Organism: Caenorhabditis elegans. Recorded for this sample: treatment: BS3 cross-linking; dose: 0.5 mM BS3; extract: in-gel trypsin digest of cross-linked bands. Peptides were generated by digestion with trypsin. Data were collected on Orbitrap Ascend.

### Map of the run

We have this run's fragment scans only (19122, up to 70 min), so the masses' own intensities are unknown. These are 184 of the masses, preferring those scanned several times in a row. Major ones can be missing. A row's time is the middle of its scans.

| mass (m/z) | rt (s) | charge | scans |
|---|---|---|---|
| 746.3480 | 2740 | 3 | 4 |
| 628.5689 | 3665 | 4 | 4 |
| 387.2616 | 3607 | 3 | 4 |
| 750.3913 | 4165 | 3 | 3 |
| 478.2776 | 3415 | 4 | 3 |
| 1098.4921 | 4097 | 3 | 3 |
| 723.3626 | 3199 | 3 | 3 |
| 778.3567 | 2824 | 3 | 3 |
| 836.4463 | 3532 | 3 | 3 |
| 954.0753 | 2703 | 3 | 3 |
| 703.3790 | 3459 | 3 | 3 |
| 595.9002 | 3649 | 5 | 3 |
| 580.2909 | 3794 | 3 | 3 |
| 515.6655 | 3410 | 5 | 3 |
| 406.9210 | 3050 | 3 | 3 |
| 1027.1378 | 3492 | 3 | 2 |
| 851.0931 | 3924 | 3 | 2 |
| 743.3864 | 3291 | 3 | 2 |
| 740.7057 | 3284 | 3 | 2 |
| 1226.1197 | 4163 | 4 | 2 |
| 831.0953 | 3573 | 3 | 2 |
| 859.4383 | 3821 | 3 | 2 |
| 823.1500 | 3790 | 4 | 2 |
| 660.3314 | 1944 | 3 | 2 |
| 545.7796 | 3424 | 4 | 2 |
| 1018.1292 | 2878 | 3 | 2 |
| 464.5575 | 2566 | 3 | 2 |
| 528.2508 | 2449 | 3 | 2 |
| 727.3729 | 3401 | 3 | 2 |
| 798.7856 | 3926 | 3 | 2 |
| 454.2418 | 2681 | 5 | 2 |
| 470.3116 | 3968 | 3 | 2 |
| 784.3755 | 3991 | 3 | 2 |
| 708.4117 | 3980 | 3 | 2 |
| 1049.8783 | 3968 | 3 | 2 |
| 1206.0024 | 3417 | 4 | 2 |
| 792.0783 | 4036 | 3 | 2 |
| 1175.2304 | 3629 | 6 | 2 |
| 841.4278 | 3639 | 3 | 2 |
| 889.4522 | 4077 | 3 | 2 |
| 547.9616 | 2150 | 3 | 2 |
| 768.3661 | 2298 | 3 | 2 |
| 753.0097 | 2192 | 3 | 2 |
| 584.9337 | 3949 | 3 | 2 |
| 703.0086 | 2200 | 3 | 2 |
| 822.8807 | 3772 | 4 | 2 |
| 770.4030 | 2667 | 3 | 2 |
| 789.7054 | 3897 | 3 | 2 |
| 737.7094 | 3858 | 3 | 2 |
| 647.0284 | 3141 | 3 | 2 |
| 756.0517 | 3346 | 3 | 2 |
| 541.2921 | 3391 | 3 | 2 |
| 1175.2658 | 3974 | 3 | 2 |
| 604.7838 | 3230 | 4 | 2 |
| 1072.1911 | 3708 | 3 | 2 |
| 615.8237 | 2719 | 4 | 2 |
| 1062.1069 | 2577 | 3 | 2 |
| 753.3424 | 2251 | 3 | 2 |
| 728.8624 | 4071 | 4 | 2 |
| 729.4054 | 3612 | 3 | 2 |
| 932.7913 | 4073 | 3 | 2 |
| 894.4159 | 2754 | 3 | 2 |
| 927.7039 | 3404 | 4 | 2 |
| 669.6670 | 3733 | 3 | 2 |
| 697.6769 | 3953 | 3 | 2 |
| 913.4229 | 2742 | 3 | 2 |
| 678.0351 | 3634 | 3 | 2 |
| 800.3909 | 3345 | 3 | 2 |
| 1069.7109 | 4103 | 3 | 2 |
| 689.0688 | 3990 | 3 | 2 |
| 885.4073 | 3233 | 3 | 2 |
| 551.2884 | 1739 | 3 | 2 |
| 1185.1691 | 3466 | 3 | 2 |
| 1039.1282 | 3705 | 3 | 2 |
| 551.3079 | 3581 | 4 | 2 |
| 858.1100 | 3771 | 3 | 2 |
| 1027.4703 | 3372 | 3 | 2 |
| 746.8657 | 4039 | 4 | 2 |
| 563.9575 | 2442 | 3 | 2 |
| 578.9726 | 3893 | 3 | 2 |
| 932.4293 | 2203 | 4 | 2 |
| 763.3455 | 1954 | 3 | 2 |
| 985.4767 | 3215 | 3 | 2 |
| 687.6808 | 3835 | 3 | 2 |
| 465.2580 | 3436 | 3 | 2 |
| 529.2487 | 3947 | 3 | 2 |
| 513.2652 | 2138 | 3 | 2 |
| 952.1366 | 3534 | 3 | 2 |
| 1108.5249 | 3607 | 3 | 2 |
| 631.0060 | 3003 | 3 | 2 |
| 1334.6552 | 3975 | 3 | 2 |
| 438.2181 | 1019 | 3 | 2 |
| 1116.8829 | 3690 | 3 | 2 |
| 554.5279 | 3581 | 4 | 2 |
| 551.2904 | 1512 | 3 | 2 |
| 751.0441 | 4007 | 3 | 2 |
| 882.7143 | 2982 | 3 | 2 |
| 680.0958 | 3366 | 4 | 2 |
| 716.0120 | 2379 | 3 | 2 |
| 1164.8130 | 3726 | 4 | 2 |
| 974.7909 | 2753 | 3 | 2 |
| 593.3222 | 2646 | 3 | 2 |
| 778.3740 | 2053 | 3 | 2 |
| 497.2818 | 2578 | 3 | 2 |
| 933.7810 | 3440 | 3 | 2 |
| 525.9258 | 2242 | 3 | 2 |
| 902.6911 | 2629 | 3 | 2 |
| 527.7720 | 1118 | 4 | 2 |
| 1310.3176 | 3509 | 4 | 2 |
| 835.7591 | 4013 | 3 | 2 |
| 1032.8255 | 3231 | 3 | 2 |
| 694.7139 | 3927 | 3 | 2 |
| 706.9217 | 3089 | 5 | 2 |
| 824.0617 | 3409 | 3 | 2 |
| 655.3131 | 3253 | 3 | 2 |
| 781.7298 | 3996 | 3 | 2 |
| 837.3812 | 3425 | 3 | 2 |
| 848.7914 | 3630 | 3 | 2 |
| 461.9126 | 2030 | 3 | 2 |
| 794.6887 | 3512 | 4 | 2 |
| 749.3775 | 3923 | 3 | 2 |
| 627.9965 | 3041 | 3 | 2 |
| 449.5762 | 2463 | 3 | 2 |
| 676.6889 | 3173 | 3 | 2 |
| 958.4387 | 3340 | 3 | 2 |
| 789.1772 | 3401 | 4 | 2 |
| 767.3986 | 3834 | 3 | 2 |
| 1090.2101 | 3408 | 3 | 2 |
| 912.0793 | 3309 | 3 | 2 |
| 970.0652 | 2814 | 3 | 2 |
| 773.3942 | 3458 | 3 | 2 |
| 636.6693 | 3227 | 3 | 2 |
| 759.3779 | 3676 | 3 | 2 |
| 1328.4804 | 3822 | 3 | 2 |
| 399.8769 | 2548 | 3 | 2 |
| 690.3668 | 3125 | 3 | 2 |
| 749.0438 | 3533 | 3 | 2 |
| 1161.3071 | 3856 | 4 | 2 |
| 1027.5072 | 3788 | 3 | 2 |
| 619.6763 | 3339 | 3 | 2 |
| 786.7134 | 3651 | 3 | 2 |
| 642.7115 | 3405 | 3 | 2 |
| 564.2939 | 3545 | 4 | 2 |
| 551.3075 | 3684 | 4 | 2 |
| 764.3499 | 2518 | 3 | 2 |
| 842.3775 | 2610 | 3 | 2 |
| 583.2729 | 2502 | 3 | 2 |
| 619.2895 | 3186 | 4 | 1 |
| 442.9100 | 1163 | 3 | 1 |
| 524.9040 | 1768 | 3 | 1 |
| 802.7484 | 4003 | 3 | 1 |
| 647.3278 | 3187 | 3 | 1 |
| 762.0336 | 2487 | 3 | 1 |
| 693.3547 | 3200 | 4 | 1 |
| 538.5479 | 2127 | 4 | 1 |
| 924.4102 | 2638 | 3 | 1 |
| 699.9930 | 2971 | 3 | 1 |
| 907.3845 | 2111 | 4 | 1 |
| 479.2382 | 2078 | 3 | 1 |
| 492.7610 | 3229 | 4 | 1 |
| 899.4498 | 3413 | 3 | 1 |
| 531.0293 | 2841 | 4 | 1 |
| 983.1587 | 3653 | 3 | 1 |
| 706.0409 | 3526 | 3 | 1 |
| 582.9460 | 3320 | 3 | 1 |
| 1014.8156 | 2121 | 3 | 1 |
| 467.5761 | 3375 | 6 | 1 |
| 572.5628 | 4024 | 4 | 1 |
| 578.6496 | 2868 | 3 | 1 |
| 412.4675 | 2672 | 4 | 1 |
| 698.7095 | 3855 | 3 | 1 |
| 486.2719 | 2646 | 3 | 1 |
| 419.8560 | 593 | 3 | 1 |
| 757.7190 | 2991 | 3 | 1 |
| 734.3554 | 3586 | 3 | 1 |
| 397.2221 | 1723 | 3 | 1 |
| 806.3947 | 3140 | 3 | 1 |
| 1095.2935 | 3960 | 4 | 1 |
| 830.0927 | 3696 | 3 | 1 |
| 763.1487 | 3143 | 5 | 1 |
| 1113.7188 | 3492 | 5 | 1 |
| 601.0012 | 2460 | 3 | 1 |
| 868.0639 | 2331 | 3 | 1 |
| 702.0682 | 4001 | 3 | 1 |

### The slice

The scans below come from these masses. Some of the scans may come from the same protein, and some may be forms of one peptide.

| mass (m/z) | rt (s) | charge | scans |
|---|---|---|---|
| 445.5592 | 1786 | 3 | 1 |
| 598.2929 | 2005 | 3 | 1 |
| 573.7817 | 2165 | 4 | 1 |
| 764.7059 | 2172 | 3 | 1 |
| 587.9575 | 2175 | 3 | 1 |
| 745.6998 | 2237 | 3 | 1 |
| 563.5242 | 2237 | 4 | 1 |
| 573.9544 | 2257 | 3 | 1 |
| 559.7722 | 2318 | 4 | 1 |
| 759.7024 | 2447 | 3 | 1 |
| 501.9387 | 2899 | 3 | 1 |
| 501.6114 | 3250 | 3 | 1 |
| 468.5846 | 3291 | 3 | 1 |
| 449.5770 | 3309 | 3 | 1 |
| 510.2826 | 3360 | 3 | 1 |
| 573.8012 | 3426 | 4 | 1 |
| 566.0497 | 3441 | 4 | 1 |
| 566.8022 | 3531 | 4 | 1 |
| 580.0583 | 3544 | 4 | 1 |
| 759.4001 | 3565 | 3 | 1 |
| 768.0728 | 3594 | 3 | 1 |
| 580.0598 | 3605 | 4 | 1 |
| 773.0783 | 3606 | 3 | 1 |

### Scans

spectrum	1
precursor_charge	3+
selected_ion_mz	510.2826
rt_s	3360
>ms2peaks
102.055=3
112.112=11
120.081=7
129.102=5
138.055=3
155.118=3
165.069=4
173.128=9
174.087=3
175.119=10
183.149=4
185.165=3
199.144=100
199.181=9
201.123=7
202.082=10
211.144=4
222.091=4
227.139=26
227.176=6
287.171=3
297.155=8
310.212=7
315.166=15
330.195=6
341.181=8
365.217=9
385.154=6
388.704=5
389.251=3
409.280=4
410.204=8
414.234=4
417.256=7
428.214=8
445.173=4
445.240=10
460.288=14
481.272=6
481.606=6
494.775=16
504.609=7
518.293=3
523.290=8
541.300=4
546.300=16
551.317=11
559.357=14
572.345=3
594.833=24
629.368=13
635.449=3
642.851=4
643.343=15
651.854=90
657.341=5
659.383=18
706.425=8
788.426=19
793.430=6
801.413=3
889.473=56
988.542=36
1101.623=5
Best hit: (+26)-SLNSIVTELENKR - 80%
Marked peaks: 199.14 -> a2, 651.85 -> y11^2, 889.47 -> y7, 988.54 -> y8, 227.14 -> b2, 594.83 -> y10^2, 788.43 -> y6, 659.38 -> y5, 546.30 -> y4, 494.78 -> y8^2, 643.34 -> y11-NH3^2, 315.17 -> int LNS, 551.32 -> y9^2, 175.12 -> y1, 202.08 -> int NS, 445.24 -> y7^2, 173.13 -> int SI-CO, 341.18 -> b3, 428.21 -> b4, 297.16 -> int LNS-H2O, 410.20 -> b4-H2O, 523.29 -> b5-H2O, 201.12 -> int SI, 417.26 -> y3, 504.61 -> p-NH3^3, 330.20 -> y5^2, 1101.62 -> y9, 642.85 -> y11-H2O^2, 414.23 -> int NSIV, 541.30 -> b5, 174.09 -> int NS-CO, 102.06 -> imm E

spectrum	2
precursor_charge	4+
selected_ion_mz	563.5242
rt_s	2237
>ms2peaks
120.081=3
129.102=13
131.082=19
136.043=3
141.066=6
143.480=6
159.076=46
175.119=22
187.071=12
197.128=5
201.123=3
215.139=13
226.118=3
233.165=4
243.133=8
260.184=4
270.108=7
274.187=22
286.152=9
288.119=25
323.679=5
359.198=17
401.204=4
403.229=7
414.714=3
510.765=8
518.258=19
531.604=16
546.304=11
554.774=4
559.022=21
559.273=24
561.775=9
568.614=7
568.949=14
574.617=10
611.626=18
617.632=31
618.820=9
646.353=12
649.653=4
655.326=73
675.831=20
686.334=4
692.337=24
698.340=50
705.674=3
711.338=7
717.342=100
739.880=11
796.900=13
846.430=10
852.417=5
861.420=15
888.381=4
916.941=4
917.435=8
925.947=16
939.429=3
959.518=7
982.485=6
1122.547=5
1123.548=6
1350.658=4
Best hit: TGELEENKDIM(diox)LEAKDEVR - 90%
Marked peaks: 717.34 -> y18^3, 655.33 -> y16^3, 698.34 -> y17^3, 159.08 -> b2, 617.63 -> y15^3, 288.12 -> b3, 559.27 -> p-NH3^4, 274.19 -> y2, 175.12 -> y1, 559.02 -> p-H2O^4, 675.83 -> y11^2, 131.08 -> a2, 518.26 -> y4, 359.20 -> y6^2, 925.95 -> y15^2, 531.60 -> y13^3, 861.42 -> y14^2, 796.90 -> y13^2, 215.14 -> int EL-CO, 646.35 -> y5, 187.07 -> int GE, 739.88 -> y12^2, 846.43 -> y7, 574.62 -> y14^3, 561.78 -> y9^2, 243.13 -> int EL, 917.44 -> y15-NH3^2, 403.23 -> y3, 270.11 -> b3-H2O, 959.52 -> y8, 141.07 -> b2-H2O, 982.49 -> y16^2, 1123.55 -> y9 M+1, 852.42 -> y14-H2O^2, 323.68 -> y5^2, 1122.55 -> y9, 916.94 -> y15-H2O^2, 401.20 -> b4, 1350.66 -> y11, 414.71 -> y7-H2O^2

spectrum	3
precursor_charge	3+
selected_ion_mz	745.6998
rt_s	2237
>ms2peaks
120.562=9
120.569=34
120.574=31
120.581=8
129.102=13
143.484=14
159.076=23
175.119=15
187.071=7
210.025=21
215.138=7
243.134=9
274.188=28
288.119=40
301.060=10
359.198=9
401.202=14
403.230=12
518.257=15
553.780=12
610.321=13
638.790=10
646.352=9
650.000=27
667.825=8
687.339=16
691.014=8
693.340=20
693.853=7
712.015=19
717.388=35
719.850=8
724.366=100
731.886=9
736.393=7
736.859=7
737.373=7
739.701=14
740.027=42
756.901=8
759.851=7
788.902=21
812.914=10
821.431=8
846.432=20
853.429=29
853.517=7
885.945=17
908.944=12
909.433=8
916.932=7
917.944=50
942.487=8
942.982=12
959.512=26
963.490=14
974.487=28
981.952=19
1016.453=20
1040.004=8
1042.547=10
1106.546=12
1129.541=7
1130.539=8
Against scan 2, the neutral mass is about 15.99 Da lighter. The peaks in common include scan 2's y1, y2, y3, y4, y5, y6^2, y7 and y8. Moved by the same mass, divided by the ion's charge: that scan's y9 to 1106.55, y9^2 to 553.78, y12^2 to 731.89, y13^2 to 788.90, y14^2 to 853.43.
Best hit: TGELEENKDIM(ox)LEAKDEVR - 99%
Marked peaks: 724.37 -> p-CH4SO^3, 917.94 -> y15^2, 740.03 -> p-NH3^3, 288.12 -> b3, 717.39 -> y6, 853.43 -> y14^2, 274.19 -> y2, 974.49 -> y16^2, 959.51 -> y8, 159.08 -> b2, 788.90 -> y13^2, 846.43 -> y7, 1016.45 -> b9, 712.02 -> y18^3, 885.95 -> y15-CH4SO^2, 175.12 -> y1, 518.26 -> y4, 401.20 -> b4, 739.70 -> p-H2O^3, 610.32 -> y10^2, 403.23 -> y3, 1106.55 -> y9, 553.78 -> y9^2, 908.94 -> y15-H2O^2, 638.79 -> b11^2, 1042.55 -> y9-CH4SO, 243.13 -> int EL, 646.35 -> y5, 731.89 -> y12^2, 359.20 -> y6^2, 756.90 -> y13-CH4SO^2, 1130.54 -> b10 M+1, 942.49 -> y8-NH3, 821.43 -> y14-CH4SO^2, 909.43 -> y15-NH3^2, 187.07 -> int GE, 759.85 -> b13^2, 916.93 -> b16^2, 1129.54 -> b10, 215.14 -> int EL-CO

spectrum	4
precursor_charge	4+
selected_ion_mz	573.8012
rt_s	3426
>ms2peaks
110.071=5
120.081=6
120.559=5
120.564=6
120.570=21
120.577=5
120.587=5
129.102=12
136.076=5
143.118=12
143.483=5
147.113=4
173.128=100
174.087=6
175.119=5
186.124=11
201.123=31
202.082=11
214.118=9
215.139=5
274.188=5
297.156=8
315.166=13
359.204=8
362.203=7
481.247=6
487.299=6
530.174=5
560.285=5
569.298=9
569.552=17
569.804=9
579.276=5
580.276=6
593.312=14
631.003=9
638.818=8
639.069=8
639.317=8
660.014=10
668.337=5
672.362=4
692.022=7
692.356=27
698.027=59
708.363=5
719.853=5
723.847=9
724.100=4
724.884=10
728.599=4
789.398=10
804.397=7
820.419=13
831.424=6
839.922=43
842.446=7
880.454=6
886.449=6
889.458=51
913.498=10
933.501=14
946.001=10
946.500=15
Best hit: SLNSIVTELENKRIDW(diox)QSK - 90%
Marked peaks: 173.13 -> a2, 698.03 -> y17^3, 889.46 -> y14^2, 839.92 -> y13^2, 201.12 -> b2, 569.55 -> p-H2O^4 M+1, 946.50 -> y15^2 M+1, 593.31 -> y14^3, 315.17 -> b3, 129.10 -> y1-H2O, 202.08 -> int NS, 789.40 -> y12^2, 946.00 -> y15^2, 724.88 -> y11^2, 660.01 -> y16^3, 569.80 -> p-H2O^4 M+2, 569.30 -> p-H2O^4, 631.00 -> y15^3, 297.16 -> b3-H2O, 362.20 -> y3, 880.45 -> y14-H2O^2, 580.28 -> y4, 174.09 -> int NS-CO, 560.29 -> y13^3, 668.34 -> y10^2, 147.11 -> y1

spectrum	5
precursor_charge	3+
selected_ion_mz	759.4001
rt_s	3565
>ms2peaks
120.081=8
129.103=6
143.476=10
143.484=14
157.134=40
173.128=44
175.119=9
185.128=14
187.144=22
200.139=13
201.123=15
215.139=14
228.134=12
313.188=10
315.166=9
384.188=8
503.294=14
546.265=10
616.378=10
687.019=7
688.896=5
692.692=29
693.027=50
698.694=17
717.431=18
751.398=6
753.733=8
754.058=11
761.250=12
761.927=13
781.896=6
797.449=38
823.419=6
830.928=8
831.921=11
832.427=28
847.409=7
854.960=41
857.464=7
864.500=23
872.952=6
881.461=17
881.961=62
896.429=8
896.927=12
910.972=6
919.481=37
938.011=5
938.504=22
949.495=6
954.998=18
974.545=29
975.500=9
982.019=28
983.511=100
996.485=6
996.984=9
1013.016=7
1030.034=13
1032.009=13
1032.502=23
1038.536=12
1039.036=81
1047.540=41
Best hit: SLNSIVTELENKRIDW(ox)QSK - 35%
Marked peaks: 693.03 -> y17^3 M+1, 173.13 -> a2, 692.69 -> y17^3, 881.46 -> y14^2, 201.12 -> b2, 1030.03 -> y17-NH3^2, 1038.54 -> y17^2, 831.92 -> y13^2, 546.27 -> y4-H2O, 315.17 -> b3, 753.73 -> p-NH3^3, 384.19 -> b4-H2O, 1013.02 -> b17-H2O^2, 872.95 -> y14-NH3^2, 823.42 -> y13-NH3^2, 129.10 -> y1-H2O, 949.50 -> b16-NH3^2, 938.01 -> y15^2

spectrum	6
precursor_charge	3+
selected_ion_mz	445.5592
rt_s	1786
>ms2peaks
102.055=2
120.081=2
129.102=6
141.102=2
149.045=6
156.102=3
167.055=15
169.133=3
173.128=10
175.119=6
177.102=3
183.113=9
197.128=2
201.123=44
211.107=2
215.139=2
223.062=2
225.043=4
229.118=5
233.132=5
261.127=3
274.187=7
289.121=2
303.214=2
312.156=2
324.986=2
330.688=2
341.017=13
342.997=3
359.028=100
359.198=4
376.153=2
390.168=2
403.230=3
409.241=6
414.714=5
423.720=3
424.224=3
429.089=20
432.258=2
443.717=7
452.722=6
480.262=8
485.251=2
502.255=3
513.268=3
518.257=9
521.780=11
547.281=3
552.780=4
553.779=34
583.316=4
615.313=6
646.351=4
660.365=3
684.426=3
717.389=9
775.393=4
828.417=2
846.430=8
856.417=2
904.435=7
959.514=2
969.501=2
Compared with scan 3, this peptide measures about 900.42 Da lighter. Recurring here: that scan's y3, y4, y5, y6, y6^2, y7, y8 and y9^2. Shifted by that mass: that scan's b10 to 229.12 (b2 here).
Best hit: DIM(ox)LEAKDEVR - 99%
Marked peaks: 201.12 -> a2, 553.78 -> y9^2, 521.78 -> y9-CH4SO^2, 717.39 -> y6, 518.26 -> y4, 480.26 -> y8^2, 846.43 -> y7, 274.19 -> y2, 175.12 -> y1, 229.12 -> b2, 414.71 -> y7-H2O^2, 359.20 -> y6^2, 646.35 -> y5, 424.22 -> p-CH4SO^3, 423.72 -> y7^2, 403.23 -> y3, 828.42 -> y7-H2O, 390.17 -> int M(ox)LE, 102.06 -> imm E, 312.16 -> b3-CH4SO, 211.11 -> b2-H2O, 959.51 -> y8, 376.15 -> b3
Probable second peptide in the scan: EVTVEDLDEKR (3+), giving 303.21 -> y2, 432.26 -> y3, 547.28 -> y4, 660.37 -> y5, 775.39 -> y6, 904.44 -> y7

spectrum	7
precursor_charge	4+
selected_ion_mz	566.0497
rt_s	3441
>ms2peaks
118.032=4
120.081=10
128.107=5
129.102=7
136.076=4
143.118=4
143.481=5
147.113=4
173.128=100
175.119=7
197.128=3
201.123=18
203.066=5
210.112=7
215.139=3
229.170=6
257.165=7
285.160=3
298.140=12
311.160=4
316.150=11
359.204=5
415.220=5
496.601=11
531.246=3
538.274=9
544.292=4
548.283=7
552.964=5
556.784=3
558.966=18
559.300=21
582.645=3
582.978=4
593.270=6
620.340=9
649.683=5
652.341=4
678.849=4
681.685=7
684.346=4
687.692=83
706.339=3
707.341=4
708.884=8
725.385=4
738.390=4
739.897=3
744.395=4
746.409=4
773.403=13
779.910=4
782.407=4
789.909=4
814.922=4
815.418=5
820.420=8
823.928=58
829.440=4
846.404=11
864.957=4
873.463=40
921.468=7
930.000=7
Compared with scan 4, this peptide measures about 31.01 Da lighter. Recurring here: scan 4's b2 and y1. Shifted by that mass, divided by the ion's charge: scan 4's y17^3 to 687.69.
Best hit: SLN(deam)SIVTELENKRIDWQSK - 99%
Marked peaks: 173.13 -> a2, 687.69 -> y17^3, 823.93 -> y13^2, 873.46 -> y14^2, 201.12 -> b2, 773.40 -> y12^2, 298.14 -> b3-H2O, 316.15 -> b3, 620.34 -> y15^3, 708.88 -> y11^2, 129.10 -> y1-H2O, 548.28 -> y4, 930.00 -> y15^2, 203.07 -> int N(deam)S, 415.22 -> int N(deam)SIV, 815.42 -> y13-NH3^2, 864.96 -> y14-NH3^2, 652.34 -> y10^2, 814.92 -> y13-H2O^2, 725.39 -> y18^3, 544.29 -> y18^4, 582.98 -> y14^3 M+1, 147.11 -> y1, 582.65 -> y14^3

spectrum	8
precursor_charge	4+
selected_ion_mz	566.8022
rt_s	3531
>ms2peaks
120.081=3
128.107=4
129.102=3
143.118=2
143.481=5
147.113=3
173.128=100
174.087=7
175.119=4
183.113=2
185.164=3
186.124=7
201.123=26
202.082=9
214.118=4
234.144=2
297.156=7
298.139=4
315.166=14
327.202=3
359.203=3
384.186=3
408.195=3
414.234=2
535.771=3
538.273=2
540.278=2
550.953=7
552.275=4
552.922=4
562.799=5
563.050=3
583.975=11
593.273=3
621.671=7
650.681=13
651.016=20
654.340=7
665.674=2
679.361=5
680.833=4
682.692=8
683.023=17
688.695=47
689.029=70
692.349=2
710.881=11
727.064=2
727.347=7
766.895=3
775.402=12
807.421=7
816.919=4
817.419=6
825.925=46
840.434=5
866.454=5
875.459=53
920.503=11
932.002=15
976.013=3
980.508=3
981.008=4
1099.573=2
Relative to scan 7, the neutral mass is about 3.01 Da heavier. Recurring here: scan 7's b2 and y1. Shifted by that mass, divided by the ion's charge: that scan's y17^3 to 688.70.
Best hit: SLNSIVTELENKRIDW(kyn)QSK - 85%
Marked peaks: 173.13 -> a2, 689.03 -> y17^3 M+1, 875.46 -> y14^2, 688.70 -> y17^3, 825.93 -> y13^2, 201.12 -> b2, 651.02 -> y16^3 M+1, 932.00 -> y15^2, 315.17 -> b3, 650.68 -> y16^3, 775.40 -> y12^2, 710.88 -> y11^2, 583.98 -> y14^3, 202.08 -> int NS, 550.95 -> y13^3, 621.67 -> y15^3, 297.16 -> b3-H2O, 174.09 -> int NS-CO, 654.34 -> y10^2, 817.42 -> y13-NH3^2, 866.45 -> y14-H2O^2, 816.92 -> y13-H2O^2, 298.14 -> b3-NH3, 552.28 -> y4, 766.90 -> y12-NH3^2, 147.11 -> y1, 129.10 -> y1-H2O, 384.19 -> b4-H2O, 234.14 -> y2, 414.23 -> int NSIV, 183.11 -> b2-H2O

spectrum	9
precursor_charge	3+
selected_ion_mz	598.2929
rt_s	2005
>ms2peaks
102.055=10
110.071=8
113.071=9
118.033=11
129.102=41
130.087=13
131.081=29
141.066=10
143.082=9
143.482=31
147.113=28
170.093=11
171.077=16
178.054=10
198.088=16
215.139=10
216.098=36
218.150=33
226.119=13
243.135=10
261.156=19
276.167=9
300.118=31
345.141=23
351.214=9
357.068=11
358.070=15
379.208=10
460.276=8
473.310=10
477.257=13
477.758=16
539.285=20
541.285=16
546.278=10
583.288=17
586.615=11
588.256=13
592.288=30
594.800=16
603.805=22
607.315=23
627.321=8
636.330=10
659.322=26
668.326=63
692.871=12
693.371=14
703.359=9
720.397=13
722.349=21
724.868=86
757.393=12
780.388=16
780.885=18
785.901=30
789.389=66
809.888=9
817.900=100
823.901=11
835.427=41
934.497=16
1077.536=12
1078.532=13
Best hit: (cam)-TGELEENKDIM(ox)LEAK - 80%
Marked peaks: 817.90 -> y14^2, 724.87 -> y12^2, 789.39 -> y13^2, 668.33 -> y11^2, 835.43 -> y7, 129.10 -> y1-H2O, 216.10 -> b2, 218.15 -> y2, 592.29 -> p-H2O^3, 785.90 -> y14-CH4SO^2, 131.08 -> a1, 147.11 -> y1, 659.32 -> y11-H2O^2, 345.14 -> b3, 607.32 -> y5, 603.81 -> y10^2, 539.29 -> y9^2, 780.89 -> y13-H2O^2 M+1, 594.80 -> y10-H2O^2, 780.39 -> y13-H2O^2, 198.09 -> b2-H2O, 693.37 -> y12-CH4SO^2 M+1, 130.09 -> y1-NH3, 720.40 -> y6, 692.87 -> y12-CH4SO^2, 757.39 -> y13-CH4SO^2, 243.14 -> int EL, 102.06 -> imm E, 215.14 -> int EL-CO, 636.33 -> y11-CH4SO^2, 460.28 -> y4

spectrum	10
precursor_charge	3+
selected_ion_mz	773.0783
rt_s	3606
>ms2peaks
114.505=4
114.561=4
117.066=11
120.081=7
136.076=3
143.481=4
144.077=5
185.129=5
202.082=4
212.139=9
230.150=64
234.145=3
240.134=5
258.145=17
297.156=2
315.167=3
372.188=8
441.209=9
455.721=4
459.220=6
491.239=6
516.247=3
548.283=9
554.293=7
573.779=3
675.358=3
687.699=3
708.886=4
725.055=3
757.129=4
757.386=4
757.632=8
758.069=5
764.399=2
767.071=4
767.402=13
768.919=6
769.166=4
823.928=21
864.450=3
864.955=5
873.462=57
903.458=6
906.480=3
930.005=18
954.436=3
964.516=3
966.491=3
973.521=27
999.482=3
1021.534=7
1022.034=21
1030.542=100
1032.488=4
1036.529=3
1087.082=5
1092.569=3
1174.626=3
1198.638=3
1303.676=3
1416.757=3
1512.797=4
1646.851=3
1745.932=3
Compared with scan 7, this peptide measures about 56.04 Da heavier. Recurring here: that scan's y4, y11^2, y13^2, y14^2 and y15^2. Shifted by that mass: scan 7's b3 to 372.19.
Best hit: (cam)-SLNSIVTELENKRIDWQSK - 85%
Marked peaks: 1030.54 -> y17^2, 230.15 -> a2, 873.46 -> y14^2, 973.52 -> y16^2, 823.93 -> y13^2, 1022.03 -> y17-NH3^2, 930.01 -> y15^2, 258.15 -> b2, 767.40 -> p-NH3^3, 117.07 -> a1, 548.28 -> y4, 441.21 -> b4-H2O, 372.19 -> b3, 1021.53 -> y17-H2O^2, 554.29 -> b5-H2O, 459.22 -> b4, 240.13 -> b2-H2O, 864.96 -> y14-NH3^2, 1087.08 -> y18^2, 767.07 -> p-H2O^3, 708.89 -> y11^2, 202.08 -> int NS, 315.17 -> int LNS, 234.15 -> y2, 1303.68 -> y10, 1646.85 -> y13, 964.52 -> y16-H2O^2, 864.45 -> y14-H2O^2, 1174.63 -> y9, 1416.76 -> y11, 1745.93 -> y14, 725.06 -> y18^3, 764.40 -> y12-H2O^2, 297.16 -> int LNS-H2O

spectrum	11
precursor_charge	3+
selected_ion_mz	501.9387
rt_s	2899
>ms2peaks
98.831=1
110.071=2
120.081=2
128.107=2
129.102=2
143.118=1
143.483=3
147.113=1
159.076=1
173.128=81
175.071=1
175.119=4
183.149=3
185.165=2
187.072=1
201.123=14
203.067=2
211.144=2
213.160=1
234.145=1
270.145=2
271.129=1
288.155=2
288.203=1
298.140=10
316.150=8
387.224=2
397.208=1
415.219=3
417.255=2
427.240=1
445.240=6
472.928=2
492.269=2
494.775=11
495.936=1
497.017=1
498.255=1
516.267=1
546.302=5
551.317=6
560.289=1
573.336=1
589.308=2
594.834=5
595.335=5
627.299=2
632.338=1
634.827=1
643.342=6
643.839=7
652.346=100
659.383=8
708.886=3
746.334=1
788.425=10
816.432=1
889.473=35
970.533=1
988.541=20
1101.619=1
Compared with scan 7, the neutral mass is about 757.38 Da lighter. Recurring here: scan 7's b2 and b3. Shifted by that mass, divided by the ion's charge: that scan's y13^2 to 445.24 (y7^2 here), y14^2 to 494.78 (y8^2 here), y15^2 to 551.32 (y9^2 here), y18^3 to 472.93 (y12^3 here).
Best hit: SLN(deam)SIVTELENKR - 99%
Marked peaks: 652.35 -> y11^2, 173.13 -> a2, 889.47 -> y7, 988.54 -> y8, 201.12 -> b2, 494.78 -> y8^2, 298.14 -> b3-H2O, 788.43 -> y6, 659.38 -> y5, 316.15 -> b3, 643.84 -> y11-NH3^2, 551.32 -> y9^2, 643.34 -> y11-H2O^2, 445.24 -> y7^2, 546.30 -> y4, 595.34 -> y10^2 M+1, 594.83 -> y10^2, 175.12 -> y1, 708.89 -> y12^2, 415.22 -> int N(deam)SIV, 417.26 -> y3, 203.07 -> int N(deam)S, 472.93 -> y12^3, 185.17 -> int IV-CO, 288.16 -> a3, 495.94 -> p-H2O^3, 213.16 -> int IV, 516.27 -> b5, 1101.62 -> y9, 498.26 -> b5-H2O, 970.53 -> y8-H2O, 175.07 -> int N(deam)S-CO

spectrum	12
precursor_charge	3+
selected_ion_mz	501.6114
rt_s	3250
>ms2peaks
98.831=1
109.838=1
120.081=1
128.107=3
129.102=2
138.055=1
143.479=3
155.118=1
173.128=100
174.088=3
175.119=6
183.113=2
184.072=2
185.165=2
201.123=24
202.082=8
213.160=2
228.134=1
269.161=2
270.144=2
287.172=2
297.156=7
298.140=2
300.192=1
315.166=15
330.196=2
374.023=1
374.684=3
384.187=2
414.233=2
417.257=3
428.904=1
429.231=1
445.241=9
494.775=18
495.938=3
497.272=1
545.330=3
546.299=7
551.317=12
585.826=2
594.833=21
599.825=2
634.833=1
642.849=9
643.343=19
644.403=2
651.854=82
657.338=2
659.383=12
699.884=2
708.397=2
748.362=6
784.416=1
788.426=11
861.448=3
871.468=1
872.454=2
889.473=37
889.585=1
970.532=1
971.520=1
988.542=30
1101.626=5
Against scan 11, this peptide measures about 0.98 Da lighter. The peaks in common include scan 11's y6, y7, y7^2, y8, y8^2, y9, y9^2 and y10^2. Moved by the same mass, divided by the ion's charge: scan 11's b3 to 315.17, y11^2 to 651.85, y12^2 to 708.40.
Best hit: SLNSIVTELENKR - 99%
Marked peaks: 173.13 -> a2, 651.85 -> y11^2, 889.47 -> y7, 988.54 -> y8, 201.12 -> b2, 594.83 -> y10^2, 643.34 -> y11-NH3^2, 494.78 -> y8^2, 315.17 -> b3, 551.32 -> y9^2, 659.38 -> y5, 788.43 -> y6, 445.24 -> y7^2, 642.85 -> y11-H2O^2, 202.08 -> int NS, 546.30 -> y4, 297.16 -> b3-H2O, 175.12 -> y1, 1101.63 -> y9, 495.94 -> p-NH3^3, 417.26 -> y3, 174.09 -> int NS-CO, 414.23 -> int NSIV, 185.17 -> int IV-CO, 287.17 -> a3, 699.88 -> y12-NH3^2, 184.07 -> int NS-H2O, 183.11 -> b2-H2O, 298.14 -> b3-NH3, 384.19 -> b4-H2O, 872.45 -> y7-NH3, 585.83 -> y10-H2O^2, 708.40 -> y12^2, 330.20 -> y5^2, 213.16 -> int IV, 970.53 -> y8-H2O, 228.13 -> int LN, 971.52 -> y8-NH3, 871.47 -> y7-H2O, 497.27 -> b5-H2O, 300.19 -> int SIV

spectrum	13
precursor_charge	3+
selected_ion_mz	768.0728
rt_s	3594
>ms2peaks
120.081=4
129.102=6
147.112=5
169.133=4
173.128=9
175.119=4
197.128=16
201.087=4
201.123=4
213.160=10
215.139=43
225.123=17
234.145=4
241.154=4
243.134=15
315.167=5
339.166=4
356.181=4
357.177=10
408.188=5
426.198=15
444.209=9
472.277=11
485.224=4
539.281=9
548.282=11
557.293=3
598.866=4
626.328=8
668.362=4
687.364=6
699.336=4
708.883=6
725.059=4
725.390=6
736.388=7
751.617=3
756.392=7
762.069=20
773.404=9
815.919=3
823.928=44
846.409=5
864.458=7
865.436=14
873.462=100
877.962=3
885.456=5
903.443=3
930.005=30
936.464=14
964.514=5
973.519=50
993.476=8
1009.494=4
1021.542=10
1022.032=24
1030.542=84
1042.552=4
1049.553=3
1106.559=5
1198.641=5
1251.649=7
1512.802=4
Relative to scan 10, this peptide measures about 15.02 Da lighter. Shared peaks include scan 10's y4, y11^2, y13^2, y14^2, y15^2, y16^2, y17^2 and y18^3. Shifted by that mass: that scan's b2 to 243.13, b3 to 357.18, b4 to 444.21.
Best hit: (ac)-SLNSIVTELENKRIDWQSK - 80%
Marked peaks: 873.46 -> y14^2, 1030.54 -> y17^2, 973.52 -> y16^2, 823.93 -> y13^2, 215.14 -> a2, 930.01 -> y15^2, 1022.03 -> y17-NH3^2, 762.07 -> p-H2O^3, 225.12 -> b2-H2O, 426.20 -> b4-H2O, 243.13 -> b2, 548.28 -> y4, 357.18 -> b3, 1021.54 -> y17-H2O^2, 213.16 -> int IV, 773.40 -> y12^2, 539.28 -> b5-H2O, 173.13 -> int SI-CO, 444.21 -> b4, 864.46 -> y14-H2O^2, 129.10 -> y1-H2O, 725.39 -> y18^3 M+1, 687.36 -> y17^3, 708.88 -> y11^2, 315.17 -> int LNS, 964.51 -> y16-H2O^2, 147.11 -> y1, 234.15 -> y2, 339.17 -> b3-H2O, 201.12 -> int SI, 725.06 -> y18^3, 557.29 -> b5, 877.96 -> b15^2

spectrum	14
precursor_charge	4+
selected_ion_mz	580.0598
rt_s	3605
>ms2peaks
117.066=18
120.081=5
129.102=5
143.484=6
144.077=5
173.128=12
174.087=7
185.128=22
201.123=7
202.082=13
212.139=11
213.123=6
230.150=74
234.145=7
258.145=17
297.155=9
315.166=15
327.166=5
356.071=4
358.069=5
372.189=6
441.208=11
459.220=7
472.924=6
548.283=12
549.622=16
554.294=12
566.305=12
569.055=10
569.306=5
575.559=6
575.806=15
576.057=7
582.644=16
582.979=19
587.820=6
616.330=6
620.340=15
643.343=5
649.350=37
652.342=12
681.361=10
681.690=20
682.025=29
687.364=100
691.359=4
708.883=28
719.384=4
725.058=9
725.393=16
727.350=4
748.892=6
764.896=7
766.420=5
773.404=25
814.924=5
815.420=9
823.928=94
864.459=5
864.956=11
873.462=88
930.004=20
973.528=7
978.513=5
Same neutral mass as scan 10, in a different charge state and at about the same time. The peaks in common include scan 10's y2, y4, y11^2, y13^2, y14^2, y15^2, y16^2 and y18^3.
Best hit: (cam)-SLNSIVTELENKRIDWQSK - 50%
Marked peaks: 687.36 -> y17^3, 823.93 -> y13^2, 873.46 -> y14^2, 230.15 -> a2, 649.35 -> y16^3, 708.88 -> y11^2, 773.40 -> y12^2, 930.00 -> y15^2, 582.98 -> y14^3 M+1, 117.07 -> a1, 258.15 -> b2, 725.39 -> y18^3 M+1, 582.64 -> y14^3, 549.62 -> y13^3, 575.81 -> p-NH3^4, 620.34 -> y15^3, 315.17 -> int LNS, 202.08 -> int NS, 548.28 -> y4, 652.34 -> y10^2, 173.13 -> int SI-CO, 554.29 -> b5-H2O, 864.96 -> y14-NH3^2, 441.21 -> b4-H2O, 297.16 -> int LNS-H2O, 725.06 -> y18^3, 815.42 -> y13-NH3^2, 174.09 -> int NS-CO, 764.90 -> y12-NH3^2, 973.53 -> y16^2, 201.12 -> int SI, 234.15 -> y2, 459.22 -> b4, 576.06 -> p-NH3^4 M+1, 472.92 -> y11^3, 587.82 -> y9^2, 575.56 -> p-H2O^4, 372.19 -> b3, 978.51 -> b16^2, 129.10 -> y1-H2O, 814.92 -> y13-H2O^2, 864.46 -> y14-H2O^2

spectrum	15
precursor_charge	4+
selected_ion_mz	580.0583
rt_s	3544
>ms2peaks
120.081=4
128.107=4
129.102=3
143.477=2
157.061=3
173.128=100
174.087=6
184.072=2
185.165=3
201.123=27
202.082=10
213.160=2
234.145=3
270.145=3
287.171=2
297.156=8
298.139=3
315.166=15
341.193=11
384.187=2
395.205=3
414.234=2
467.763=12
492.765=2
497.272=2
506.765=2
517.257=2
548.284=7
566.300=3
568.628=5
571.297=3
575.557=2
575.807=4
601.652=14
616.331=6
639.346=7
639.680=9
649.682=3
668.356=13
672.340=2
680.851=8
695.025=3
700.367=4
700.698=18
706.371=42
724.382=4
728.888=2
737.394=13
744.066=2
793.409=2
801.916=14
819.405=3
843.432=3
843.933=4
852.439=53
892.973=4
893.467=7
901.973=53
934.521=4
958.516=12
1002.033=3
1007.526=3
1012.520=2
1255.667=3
Against scan 4, the neutral mass is about 25.03 Da heavier. The peaks in common include that scan's b2 and b3. Moved by the same mass, divided by the ion's charge: scan 4's y10^2 to 680.85, y11^2 to 737.39, y12^2 to 801.92, y13^2 to 852.44, y13^3 to 568.63.
Best hit: SLNSIVTELENK(cam)RIDWQSK - 50%; alternatively SLNSIVTELENKRID(cam)WQSK - 20%
Marked peaks, assuming the first: 173.13 -> a2, 901.97 -> y14^2, 852.44 -> y13^2, 706.37 -> y17^3, 201.12 -> b2, 315.17 -> b3, 801.92 -> y12^2, 601.65 -> y14^3, 737.39 -> y11^2, 668.36 -> y16^3, 958.52 -> y15^2, 202.08 -> int NS, 639.68 -> y15^3 M+1, 297.16 -> b3-H2O, 680.85 -> y10^2, 548.28 -> y4, 639.35 -> y15^3, 893.47 -> y14-NH3^2, 616.33 -> y9^2, 174.09 -> int NS-CO, 568.63 -> y13^3, 892.97 -> y14-H2O^2, 724.38 -> b18^3, 575.81 -> p-NH3^4, 843.93 -> y13-NH3^2, 234.15 -> y2, 1002.03 -> y16^2, 298.14 -> b3-NH3, 843.43 -> y13-H2O^2, 129.10 -> y1-H2O, 571.30 -> int RIDW, 185.17 -> int IV-CO, 384.19 -> b4-H2O, 793.41 -> y12-NH3^2, 184.07 -> int NS-H2O, 575.56 -> p-H2O^4, 744.07 -> y18^3, 287.17 -> a3, 672.34 -> y10-NH3^2, 497.27 -> b5-H2O, 414.23 -> int NSIV, 213.16 -> int IV

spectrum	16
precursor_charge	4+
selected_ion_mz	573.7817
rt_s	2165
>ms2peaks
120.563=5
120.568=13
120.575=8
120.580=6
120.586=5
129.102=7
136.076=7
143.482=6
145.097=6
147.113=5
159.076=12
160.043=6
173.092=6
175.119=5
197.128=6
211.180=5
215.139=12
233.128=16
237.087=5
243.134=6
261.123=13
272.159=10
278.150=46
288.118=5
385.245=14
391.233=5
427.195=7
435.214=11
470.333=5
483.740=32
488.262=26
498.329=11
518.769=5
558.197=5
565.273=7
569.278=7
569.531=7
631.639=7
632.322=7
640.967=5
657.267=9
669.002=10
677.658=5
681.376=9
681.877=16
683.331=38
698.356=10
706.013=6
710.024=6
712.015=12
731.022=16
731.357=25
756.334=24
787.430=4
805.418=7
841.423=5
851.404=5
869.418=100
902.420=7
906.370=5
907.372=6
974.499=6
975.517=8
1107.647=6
Best hit: none found

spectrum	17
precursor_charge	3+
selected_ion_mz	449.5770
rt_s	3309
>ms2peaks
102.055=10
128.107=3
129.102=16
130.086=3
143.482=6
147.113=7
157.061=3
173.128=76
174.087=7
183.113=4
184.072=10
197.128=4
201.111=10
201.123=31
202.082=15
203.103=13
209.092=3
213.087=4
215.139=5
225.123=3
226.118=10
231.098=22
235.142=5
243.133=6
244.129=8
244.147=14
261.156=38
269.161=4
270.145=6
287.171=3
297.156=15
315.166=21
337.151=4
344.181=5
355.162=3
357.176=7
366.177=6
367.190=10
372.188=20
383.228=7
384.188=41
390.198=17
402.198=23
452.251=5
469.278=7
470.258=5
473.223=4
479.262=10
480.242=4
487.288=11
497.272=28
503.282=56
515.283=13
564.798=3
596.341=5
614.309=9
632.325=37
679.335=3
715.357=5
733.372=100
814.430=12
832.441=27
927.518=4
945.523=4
Relative to scan 12, the neutral mass is about 156.10 Da lighter. Recurring here: scan 12's b2 and b3. Shifted by that mass: that scan's y3 to 261.16 (y2 here), y4 to 390.20 (y3 here), y5 to 503.28 (y4 here), y6 to 632.33 (y5 here), y7 to 733.37 (y6 here).
Best hit: SLNSIVTELENK - 99%
Marked peaks: 733.37 -> y6, 173.13 -> a2, 503.28 -> y4, 384.19 -> b4-H2O, 261.16 -> y2, 632.33 -> y5, 201.12 -> b2, 497.27 -> b5-H2O, 832.44 -> y7, 402.20 -> b4, 231.10 -> int TE, 315.17 -> b3, 372.19 -> y3-H2O, 390.20 -> y3, 129.10 -> y1-H2O, 202.08 -> int NS, 297.16 -> b3-H2O, 203.10 -> int TE-CO, 515.28 -> b5, 814.43 -> y7-H2O, 487.29 -> a5, 102.06 -> imm E, 367.19 -> y6^2, 184.07 -> int NS-H2O, 614.31 -> y5-H2O, 244.13 -> y2-NH3, 147.11 -> y1, 174.09 -> int NS-CO, 357.18 -> int LEN, 243.13 -> int EL, 215.14 -> int EL-CO, 344.18 -> int TEL, 715.36 -> y6-H2O, 596.34 -> b6-H2O, 213.09 -> int TE-H2O, 927.52 -> y8-H2O, 945.52 -> y8, 473.22 -> int TELE, 183.11 -> b2-H2O, 225.12 -> int EL-H2O, 287.17 -> a3, 130.09 -> y1-NH3, 564.80 -> y10-H2O^2

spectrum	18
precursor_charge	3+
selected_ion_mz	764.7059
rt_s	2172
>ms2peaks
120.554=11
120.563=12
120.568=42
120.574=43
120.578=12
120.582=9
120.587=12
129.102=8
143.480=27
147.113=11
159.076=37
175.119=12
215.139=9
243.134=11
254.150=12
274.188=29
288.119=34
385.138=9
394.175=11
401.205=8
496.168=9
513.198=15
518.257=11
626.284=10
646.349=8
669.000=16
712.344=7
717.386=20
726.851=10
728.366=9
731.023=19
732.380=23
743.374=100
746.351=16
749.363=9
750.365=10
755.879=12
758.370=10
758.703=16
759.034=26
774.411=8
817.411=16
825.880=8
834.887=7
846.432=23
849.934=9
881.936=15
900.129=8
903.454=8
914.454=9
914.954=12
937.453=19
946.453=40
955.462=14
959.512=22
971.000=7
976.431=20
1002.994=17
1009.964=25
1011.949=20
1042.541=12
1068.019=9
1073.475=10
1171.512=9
Best hit: TGELEENK(cam)DIM(ox)LEAKDEVR - 50%; alternatively TGELEENKD(cam)IM(ox)LEAKDEVR - 20%
Marked peaks, assuming the first: 743.37 -> p-CH4SO^3, 946.45 -> y15^2, 159.08 -> b2, 288.12 -> b3, 274.19 -> y2, 759.03 -> p-NH3^3, 1009.96 -> b17^2, 846.43 -> y7, 959.51 -> y8, 717.39 -> y6, 731.02 -> y18^3, 937.45 -> y15-H2O^2, 1002.99 -> y16^2, 758.70 -> p-H2O^3, 817.41 -> y13^2, 669.00 -> y16^3, 881.94 -> y14^2, 914.95 -> y15-CH4SO^2 M+1, 175.12 -> y1, 518.26 -> y4, 1073.48 -> b9, 849.93 -> y14-CH4SO^2, 914.45 -> y15-CH4SO^2, 646.35 -> y5, 401.21 -> b4, 971.00 -> y16-CH4SO^2

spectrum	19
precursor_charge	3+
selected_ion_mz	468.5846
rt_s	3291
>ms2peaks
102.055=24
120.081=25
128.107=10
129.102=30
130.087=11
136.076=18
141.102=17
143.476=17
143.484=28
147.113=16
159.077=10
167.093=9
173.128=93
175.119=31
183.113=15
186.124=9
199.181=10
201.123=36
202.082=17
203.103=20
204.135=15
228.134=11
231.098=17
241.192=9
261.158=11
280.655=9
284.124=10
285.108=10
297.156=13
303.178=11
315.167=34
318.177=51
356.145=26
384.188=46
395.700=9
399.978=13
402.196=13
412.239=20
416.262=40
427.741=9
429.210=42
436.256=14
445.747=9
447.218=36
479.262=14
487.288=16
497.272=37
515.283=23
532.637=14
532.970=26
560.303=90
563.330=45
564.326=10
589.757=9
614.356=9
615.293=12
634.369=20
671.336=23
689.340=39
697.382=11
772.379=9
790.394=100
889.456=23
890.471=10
Compared with scan 17, this peptide measures about 57.02 Da heavier. Recurring here: that scan's b2, b3, b4, b5, y1 and y2. Shifted by that mass, divided by the ion's charge: scan 17's y3 to 447.22, y4 to 560.30, y5 to 689.34, y6 to 790.39, y6^2 to 395.70.
Best hit: SLNSIVTELE(cam)NK - 55%; alternatively SLNSIVTELENK(cam) - 10%
Marked peaks, assuming the first: 790.39 -> y6, 173.13 -> a2, 560.30 -> y4, 384.19 -> b4-H2O, 429.21 -> y3-H2O, 689.34 -> y5, 497.27 -> b5-H2O, 447.22 -> y3, 201.12 -> b2, 315.17 -> b3, 129.10 -> y1-H2O, 102.06 -> imm E, 515.28 -> b5, 889.46 -> y7, 671.34 -> y5-H2O, 203.10 -> int TE-CO, 202.08 -> int NS, 231.10 -> int TE, 147.11 -> y1, 487.29 -> a5, 183.11 -> b2-H2O, 297.16 -> b3-H2O, 402.20 -> b4, 228.13 -> int LN, 261.16 -> y2, 130.09 -> y1-NH3, 697.38 -> b7-H2O, 280.66 -> y4^2, 395.70 -> y6^2, 614.36 -> b6, 772.38 -> y6-H2O

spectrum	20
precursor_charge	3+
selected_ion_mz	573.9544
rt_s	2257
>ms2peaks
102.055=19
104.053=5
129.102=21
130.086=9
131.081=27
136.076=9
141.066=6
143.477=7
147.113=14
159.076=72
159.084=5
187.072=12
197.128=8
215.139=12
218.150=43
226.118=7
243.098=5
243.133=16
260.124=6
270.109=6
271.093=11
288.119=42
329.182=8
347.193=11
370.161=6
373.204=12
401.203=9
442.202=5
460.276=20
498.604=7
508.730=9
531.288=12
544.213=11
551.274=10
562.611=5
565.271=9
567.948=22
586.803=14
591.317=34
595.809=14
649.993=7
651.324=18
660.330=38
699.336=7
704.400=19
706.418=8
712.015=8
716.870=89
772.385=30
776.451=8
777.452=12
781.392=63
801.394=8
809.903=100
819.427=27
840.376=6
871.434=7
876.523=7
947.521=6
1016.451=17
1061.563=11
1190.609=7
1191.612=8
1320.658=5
Compared with scan 3, this peptide measures about 515.24 Da lighter. Recurring here: scan 3's b2, b3, b4 and b9. Shifted by that mass, divided by the ion's charge: that scan's y9 to 591.32 (y5 here), y13^2 to 531.29 (y9^2 here), y14^2 to 595.81 (y10^2 here), y15^2 to 660.33 (y11^2 here), y16^2 to 716.87 (y12^2 here).
Best hit: TGELEENKDIMLEAK - 99%
Marked peaks: 809.90 -> y14^2, 716.87 -> y12^2, 159.08 -> b2, 781.39 -> y13^2, 218.15 -> y2, 288.12 -> b3, 660.33 -> y11^2, 591.32 -> y5, 772.39 -> y13-H2O^2, 819.43 -> y7, 131.08 -> a2, 567.95 -> p-H2O^3, 129.10 -> y1-H2O, 460.28 -> y4, 704.40 -> y6, 102.06 -> imm E, 651.32 -> y11-H2O^2, 1016.45 -> b9, 243.13 -> int EL, 147.11 -> y1, 595.81 -> y10^2, 586.80 -> y10-H2O^2, 531.29 -> y9^2, 215.14 -> int EL-CO, 187.07 -> int GE, 1061.56 -> y9, 347.19 -> y3, 130.09 -> y1-NH3, 565.27 -> b10^2, 401.20 -> b4, 508.73 -> b9^2, 1191.61 -> y10 M+1, 801.39 -> y14-NH3^2, 329.18 -> y3-H2O, 1190.61 -> y10, 270.11 -> b3-H2O, 260.12 -> a3, 141.07 -> b2-H2O, 947.52 -> y8, 104.05 -> imm M

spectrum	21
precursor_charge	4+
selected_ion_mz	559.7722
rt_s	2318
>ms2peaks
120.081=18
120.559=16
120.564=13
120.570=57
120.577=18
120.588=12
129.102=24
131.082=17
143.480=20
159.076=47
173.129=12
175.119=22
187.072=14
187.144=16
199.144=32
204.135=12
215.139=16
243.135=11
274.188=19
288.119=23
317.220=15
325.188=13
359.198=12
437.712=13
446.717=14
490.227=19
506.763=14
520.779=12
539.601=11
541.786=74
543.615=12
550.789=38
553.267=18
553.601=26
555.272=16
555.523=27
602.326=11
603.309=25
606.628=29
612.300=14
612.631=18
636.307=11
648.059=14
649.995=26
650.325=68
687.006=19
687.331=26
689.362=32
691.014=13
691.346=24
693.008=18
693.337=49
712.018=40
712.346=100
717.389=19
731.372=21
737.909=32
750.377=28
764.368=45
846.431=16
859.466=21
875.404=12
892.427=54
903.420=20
Against scan 3, the neutral mass is about 0.98 Da heavier. Shared peaks include scan 3's b2, b3, y1, y2, y6, y6^2 and y7. Moved by the same mass, divided by the ion's charge: that scan's y18^3 to 712.35.
Best hit: TGELEEN(deam)KDIM(ox)LEAKDEVR - 60%
Marked peaks: 712.35 -> y18^3, 650.33 -> y16^3, 693.34 -> y17^3, 159.08 -> b2, 555.52 -> p-H2O^4 M+1, 288.12 -> b3, 175.12 -> y1, 717.39 -> y6, 274.19 -> y2, 612.63 -> y15^3, 131.08 -> a2, 555.27 -> p-H2O^4, 846.43 -> y7, 359.20 -> y6^2

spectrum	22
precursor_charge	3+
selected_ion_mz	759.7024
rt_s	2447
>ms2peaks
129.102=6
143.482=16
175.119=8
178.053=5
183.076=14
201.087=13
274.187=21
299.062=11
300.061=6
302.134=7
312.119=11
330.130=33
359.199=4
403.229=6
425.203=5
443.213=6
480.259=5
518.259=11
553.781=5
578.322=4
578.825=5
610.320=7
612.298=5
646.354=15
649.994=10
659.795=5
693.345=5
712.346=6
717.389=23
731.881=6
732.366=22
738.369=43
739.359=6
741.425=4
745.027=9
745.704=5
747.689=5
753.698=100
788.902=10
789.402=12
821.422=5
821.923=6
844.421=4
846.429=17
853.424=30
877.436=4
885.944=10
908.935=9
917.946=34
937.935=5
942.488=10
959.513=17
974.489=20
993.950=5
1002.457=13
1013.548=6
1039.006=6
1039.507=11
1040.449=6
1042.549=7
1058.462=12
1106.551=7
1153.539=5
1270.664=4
Relative to scan 3, the neutral mass is about 42.01 Da heavier. The peaks in common include that scan's y9, y9^2, y10^2, y12^2, y13^2, y14^2, y15^2 and y16^2. Shifted by that mass, divided by the ion's charge: scan 3's b2 to 201.09, b3 to 330.13, b4 to 443.21, b9 to 1058.46, b11^2 to 659.80.
Best hit: (ac)-TGELEENKDIM(ox)LEAKDEVR - 80%
Marked peaks: 753.70 -> p-H2O^3, 738.37 -> p-CH4SO^3, 917.95 -> y15^2, 330.13 -> b3, 853.42 -> y14^2, 717.39 -> y6, 274.19 -> y2, 974.49 -> y16^2, 846.43 -> y7, 959.51 -> y8, 646.35 -> y5, 183.08 -> b2-H2O, 1002.46 -> b17^2, 201.09 -> b2, 1058.46 -> b9, 789.40 -> y13^2 M+1, 312.12 -> b3-H2O, 1039.51 -> y17^2 M+1, 518.26 -> y4, 942.49 -> y8-NH3, 788.90 -> y13^2, 885.94 -> y15-CH4SO^2, 649.99 -> y16^3, 908.94 -> y15-H2O^2, 175.12 -> y1, 1042.55 -> y9-CH4SO, 610.32 -> y10^2, 1106.55 -> y9, 302.13 -> a3, 403.23 -> y3, 821.92 -> y14-CH4SO^2 M+1, 1040.45 -> b9-H2O, 443.21 -> b4, 731.88 -> y12^2, 1039.01 -> y17^2, 937.94 -> b16^2, 659.80 -> b11^2, 425.20 -> b4-H2O, 553.78 -> y9^2, 1153.54 -> b10-H2O, 993.95 -> b17-NH3^2, 821.42 -> y14-CH4SO^2, 480.26 -> y8^2, 578.83 -> y10-CH4SO^2 M+1, 1270.66 -> y11-CH4SO, 359.20 -> y6^2, 844.42 -> y14-H2O^2, 578.32 -> y10-CH4SO^2

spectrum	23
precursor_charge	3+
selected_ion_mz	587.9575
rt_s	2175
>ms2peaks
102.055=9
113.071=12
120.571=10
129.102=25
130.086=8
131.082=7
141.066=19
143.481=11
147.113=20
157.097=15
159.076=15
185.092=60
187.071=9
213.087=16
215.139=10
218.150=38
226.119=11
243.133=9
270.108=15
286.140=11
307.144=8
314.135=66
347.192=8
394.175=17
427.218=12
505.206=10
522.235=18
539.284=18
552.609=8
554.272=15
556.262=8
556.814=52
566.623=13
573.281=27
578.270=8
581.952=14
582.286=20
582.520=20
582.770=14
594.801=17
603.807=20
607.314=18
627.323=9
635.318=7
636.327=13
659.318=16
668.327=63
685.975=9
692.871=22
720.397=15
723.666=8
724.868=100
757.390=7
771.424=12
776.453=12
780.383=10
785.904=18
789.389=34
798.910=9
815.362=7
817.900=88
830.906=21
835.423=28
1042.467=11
Compared with scan 20, this peptide measures about 42.01 Da heavier. Shared peaks include scan 20's y1, y2 and y3.
Best hit: (+26)-TGELEENKDIM(ox)LEAK - 80%
Marked peaks: 724.87 -> y12^2, 817.90 -> y14^2, 314.14 -> b3, 668.33 -> y11^2, 185.09 -> b2, 218.15 -> y2, 789.39 -> y13^2, 835.42 -> y7, 129.10 -> y1-H2O, 692.87 -> y12-CH4SO^2, 603.81 -> y10^2, 582.29 -> p-NH3^3, 147.11 -> y1, 785.90 -> y14-CH4SO^2, 607.31 -> y5, 539.28 -> y9^2, 594.80 -> y10-H2O^2, 659.32 -> y11-H2O^2, 157.10 -> a2, 720.40 -> y6, 159.08 -> int GE-CO, 581.95 -> p-H2O^3, 566.62 -> p-CH4SO^3, 636.33 -> y11-CH4SO^2, 427.22 -> b4, 771.42 -> y7-CH4SO, 286.14 -> a3, 1042.47 -> b9, 780.38 -> y13-H2O^2, 215.14 -> int EL-CO, 243.13 -> int EL, 187.07 -> int GE, 102.06 -> imm E, 556.26 -> b5, 347.19 -> y3, 130.09 -> y1-NH3, 757.39 -> y13-CH4SO^2

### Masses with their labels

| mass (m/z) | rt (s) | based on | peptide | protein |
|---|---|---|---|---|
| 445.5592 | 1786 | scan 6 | DIM(ox)LEAKDEVR | dpy-27 |
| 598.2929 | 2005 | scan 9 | (cam)-TGELEENKDIM(ox)LEAK (uncertain) | dpy-27, if the peptide is right |
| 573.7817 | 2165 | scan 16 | unknown | - |
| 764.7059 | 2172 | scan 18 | TGELEENK(cam)DIM(ox)LEAKDEVR (only a guess) | dpy-27, if the peptide is right |
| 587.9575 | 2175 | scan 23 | (+26)-TGELEENKDIM(ox)LEAK (uncertain) | dpy-27, if the peptide is right |
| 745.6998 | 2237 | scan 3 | TGELEENKDIM(ox)LEAKDEVR | dpy-27 |
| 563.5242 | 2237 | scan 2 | TGELEENKDIM(diox)LEAKDEVR | dpy-27 |
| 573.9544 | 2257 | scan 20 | TGELEENKDIMLEAK | dpy-27 |
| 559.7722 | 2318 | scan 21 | TGELEEN(deam)KDIM(ox)LEAKDEVR (uncertain) | dpy-27, if the peptide is right |
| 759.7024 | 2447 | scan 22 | (ac)-TGELEENKDIM(ox)LEAKDEVR (uncertain) | dpy-27, if the peptide is right |
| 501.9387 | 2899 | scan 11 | SLN(deam)SIVTELENKR | dpy-27 |
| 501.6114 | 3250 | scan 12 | SLNSIVTELENKR | dpy-27 |
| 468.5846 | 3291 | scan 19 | SLNSIVTELE(cam)NK (uncertain) | dpy-27, if the peptide is right |
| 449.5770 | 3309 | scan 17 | SLNSIVTELENK | dpy-27 |
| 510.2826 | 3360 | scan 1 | (+26)-SLNSIVTELENKR (uncertain) | dpy-27, if the peptide is right |
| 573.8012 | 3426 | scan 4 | SLNSIVTELENKRIDW(diox)QSK | dpy-27 |
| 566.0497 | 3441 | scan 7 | SLN(deam)SIVTELENKRIDWQSK | dpy-27 |
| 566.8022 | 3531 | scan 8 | SLNSIVTELENKRIDW(kyn)QSK | dpy-27 |
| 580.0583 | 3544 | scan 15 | SLNSIVTELENK(cam)RIDWQSK (uncertain) | dpy-27, if the peptide is right |
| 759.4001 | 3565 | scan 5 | SLNSIVTELENKRIDW(ox)QSK (only a guess) | dpy-27, if the peptide is right |
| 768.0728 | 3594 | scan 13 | (ac)-SLNSIVTELENKRIDWQSK (uncertain) | dpy-27, if the peptide is right |
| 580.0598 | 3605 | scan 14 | (cam)-SLNSIVTELENKRIDWQSK (uncertain) | dpy-27, if the peptide is right |
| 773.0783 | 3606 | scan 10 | (cam)-SLNSIVTELENKRIDWQSK | dpy-27 |

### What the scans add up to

- Scans 2, 3, 4, 6, 7, 8, 10, 11, 12, 17 and 20: 6 peptides of Chromosome condensation protein dpy-27 (dpy-27, P48996). These scans cover residues 354-372 and 380-398 of its 1469 residues. Scans 1, 5, 9, 13, 14, 15, 18, 19, 21, 22 and 23 may belong here too.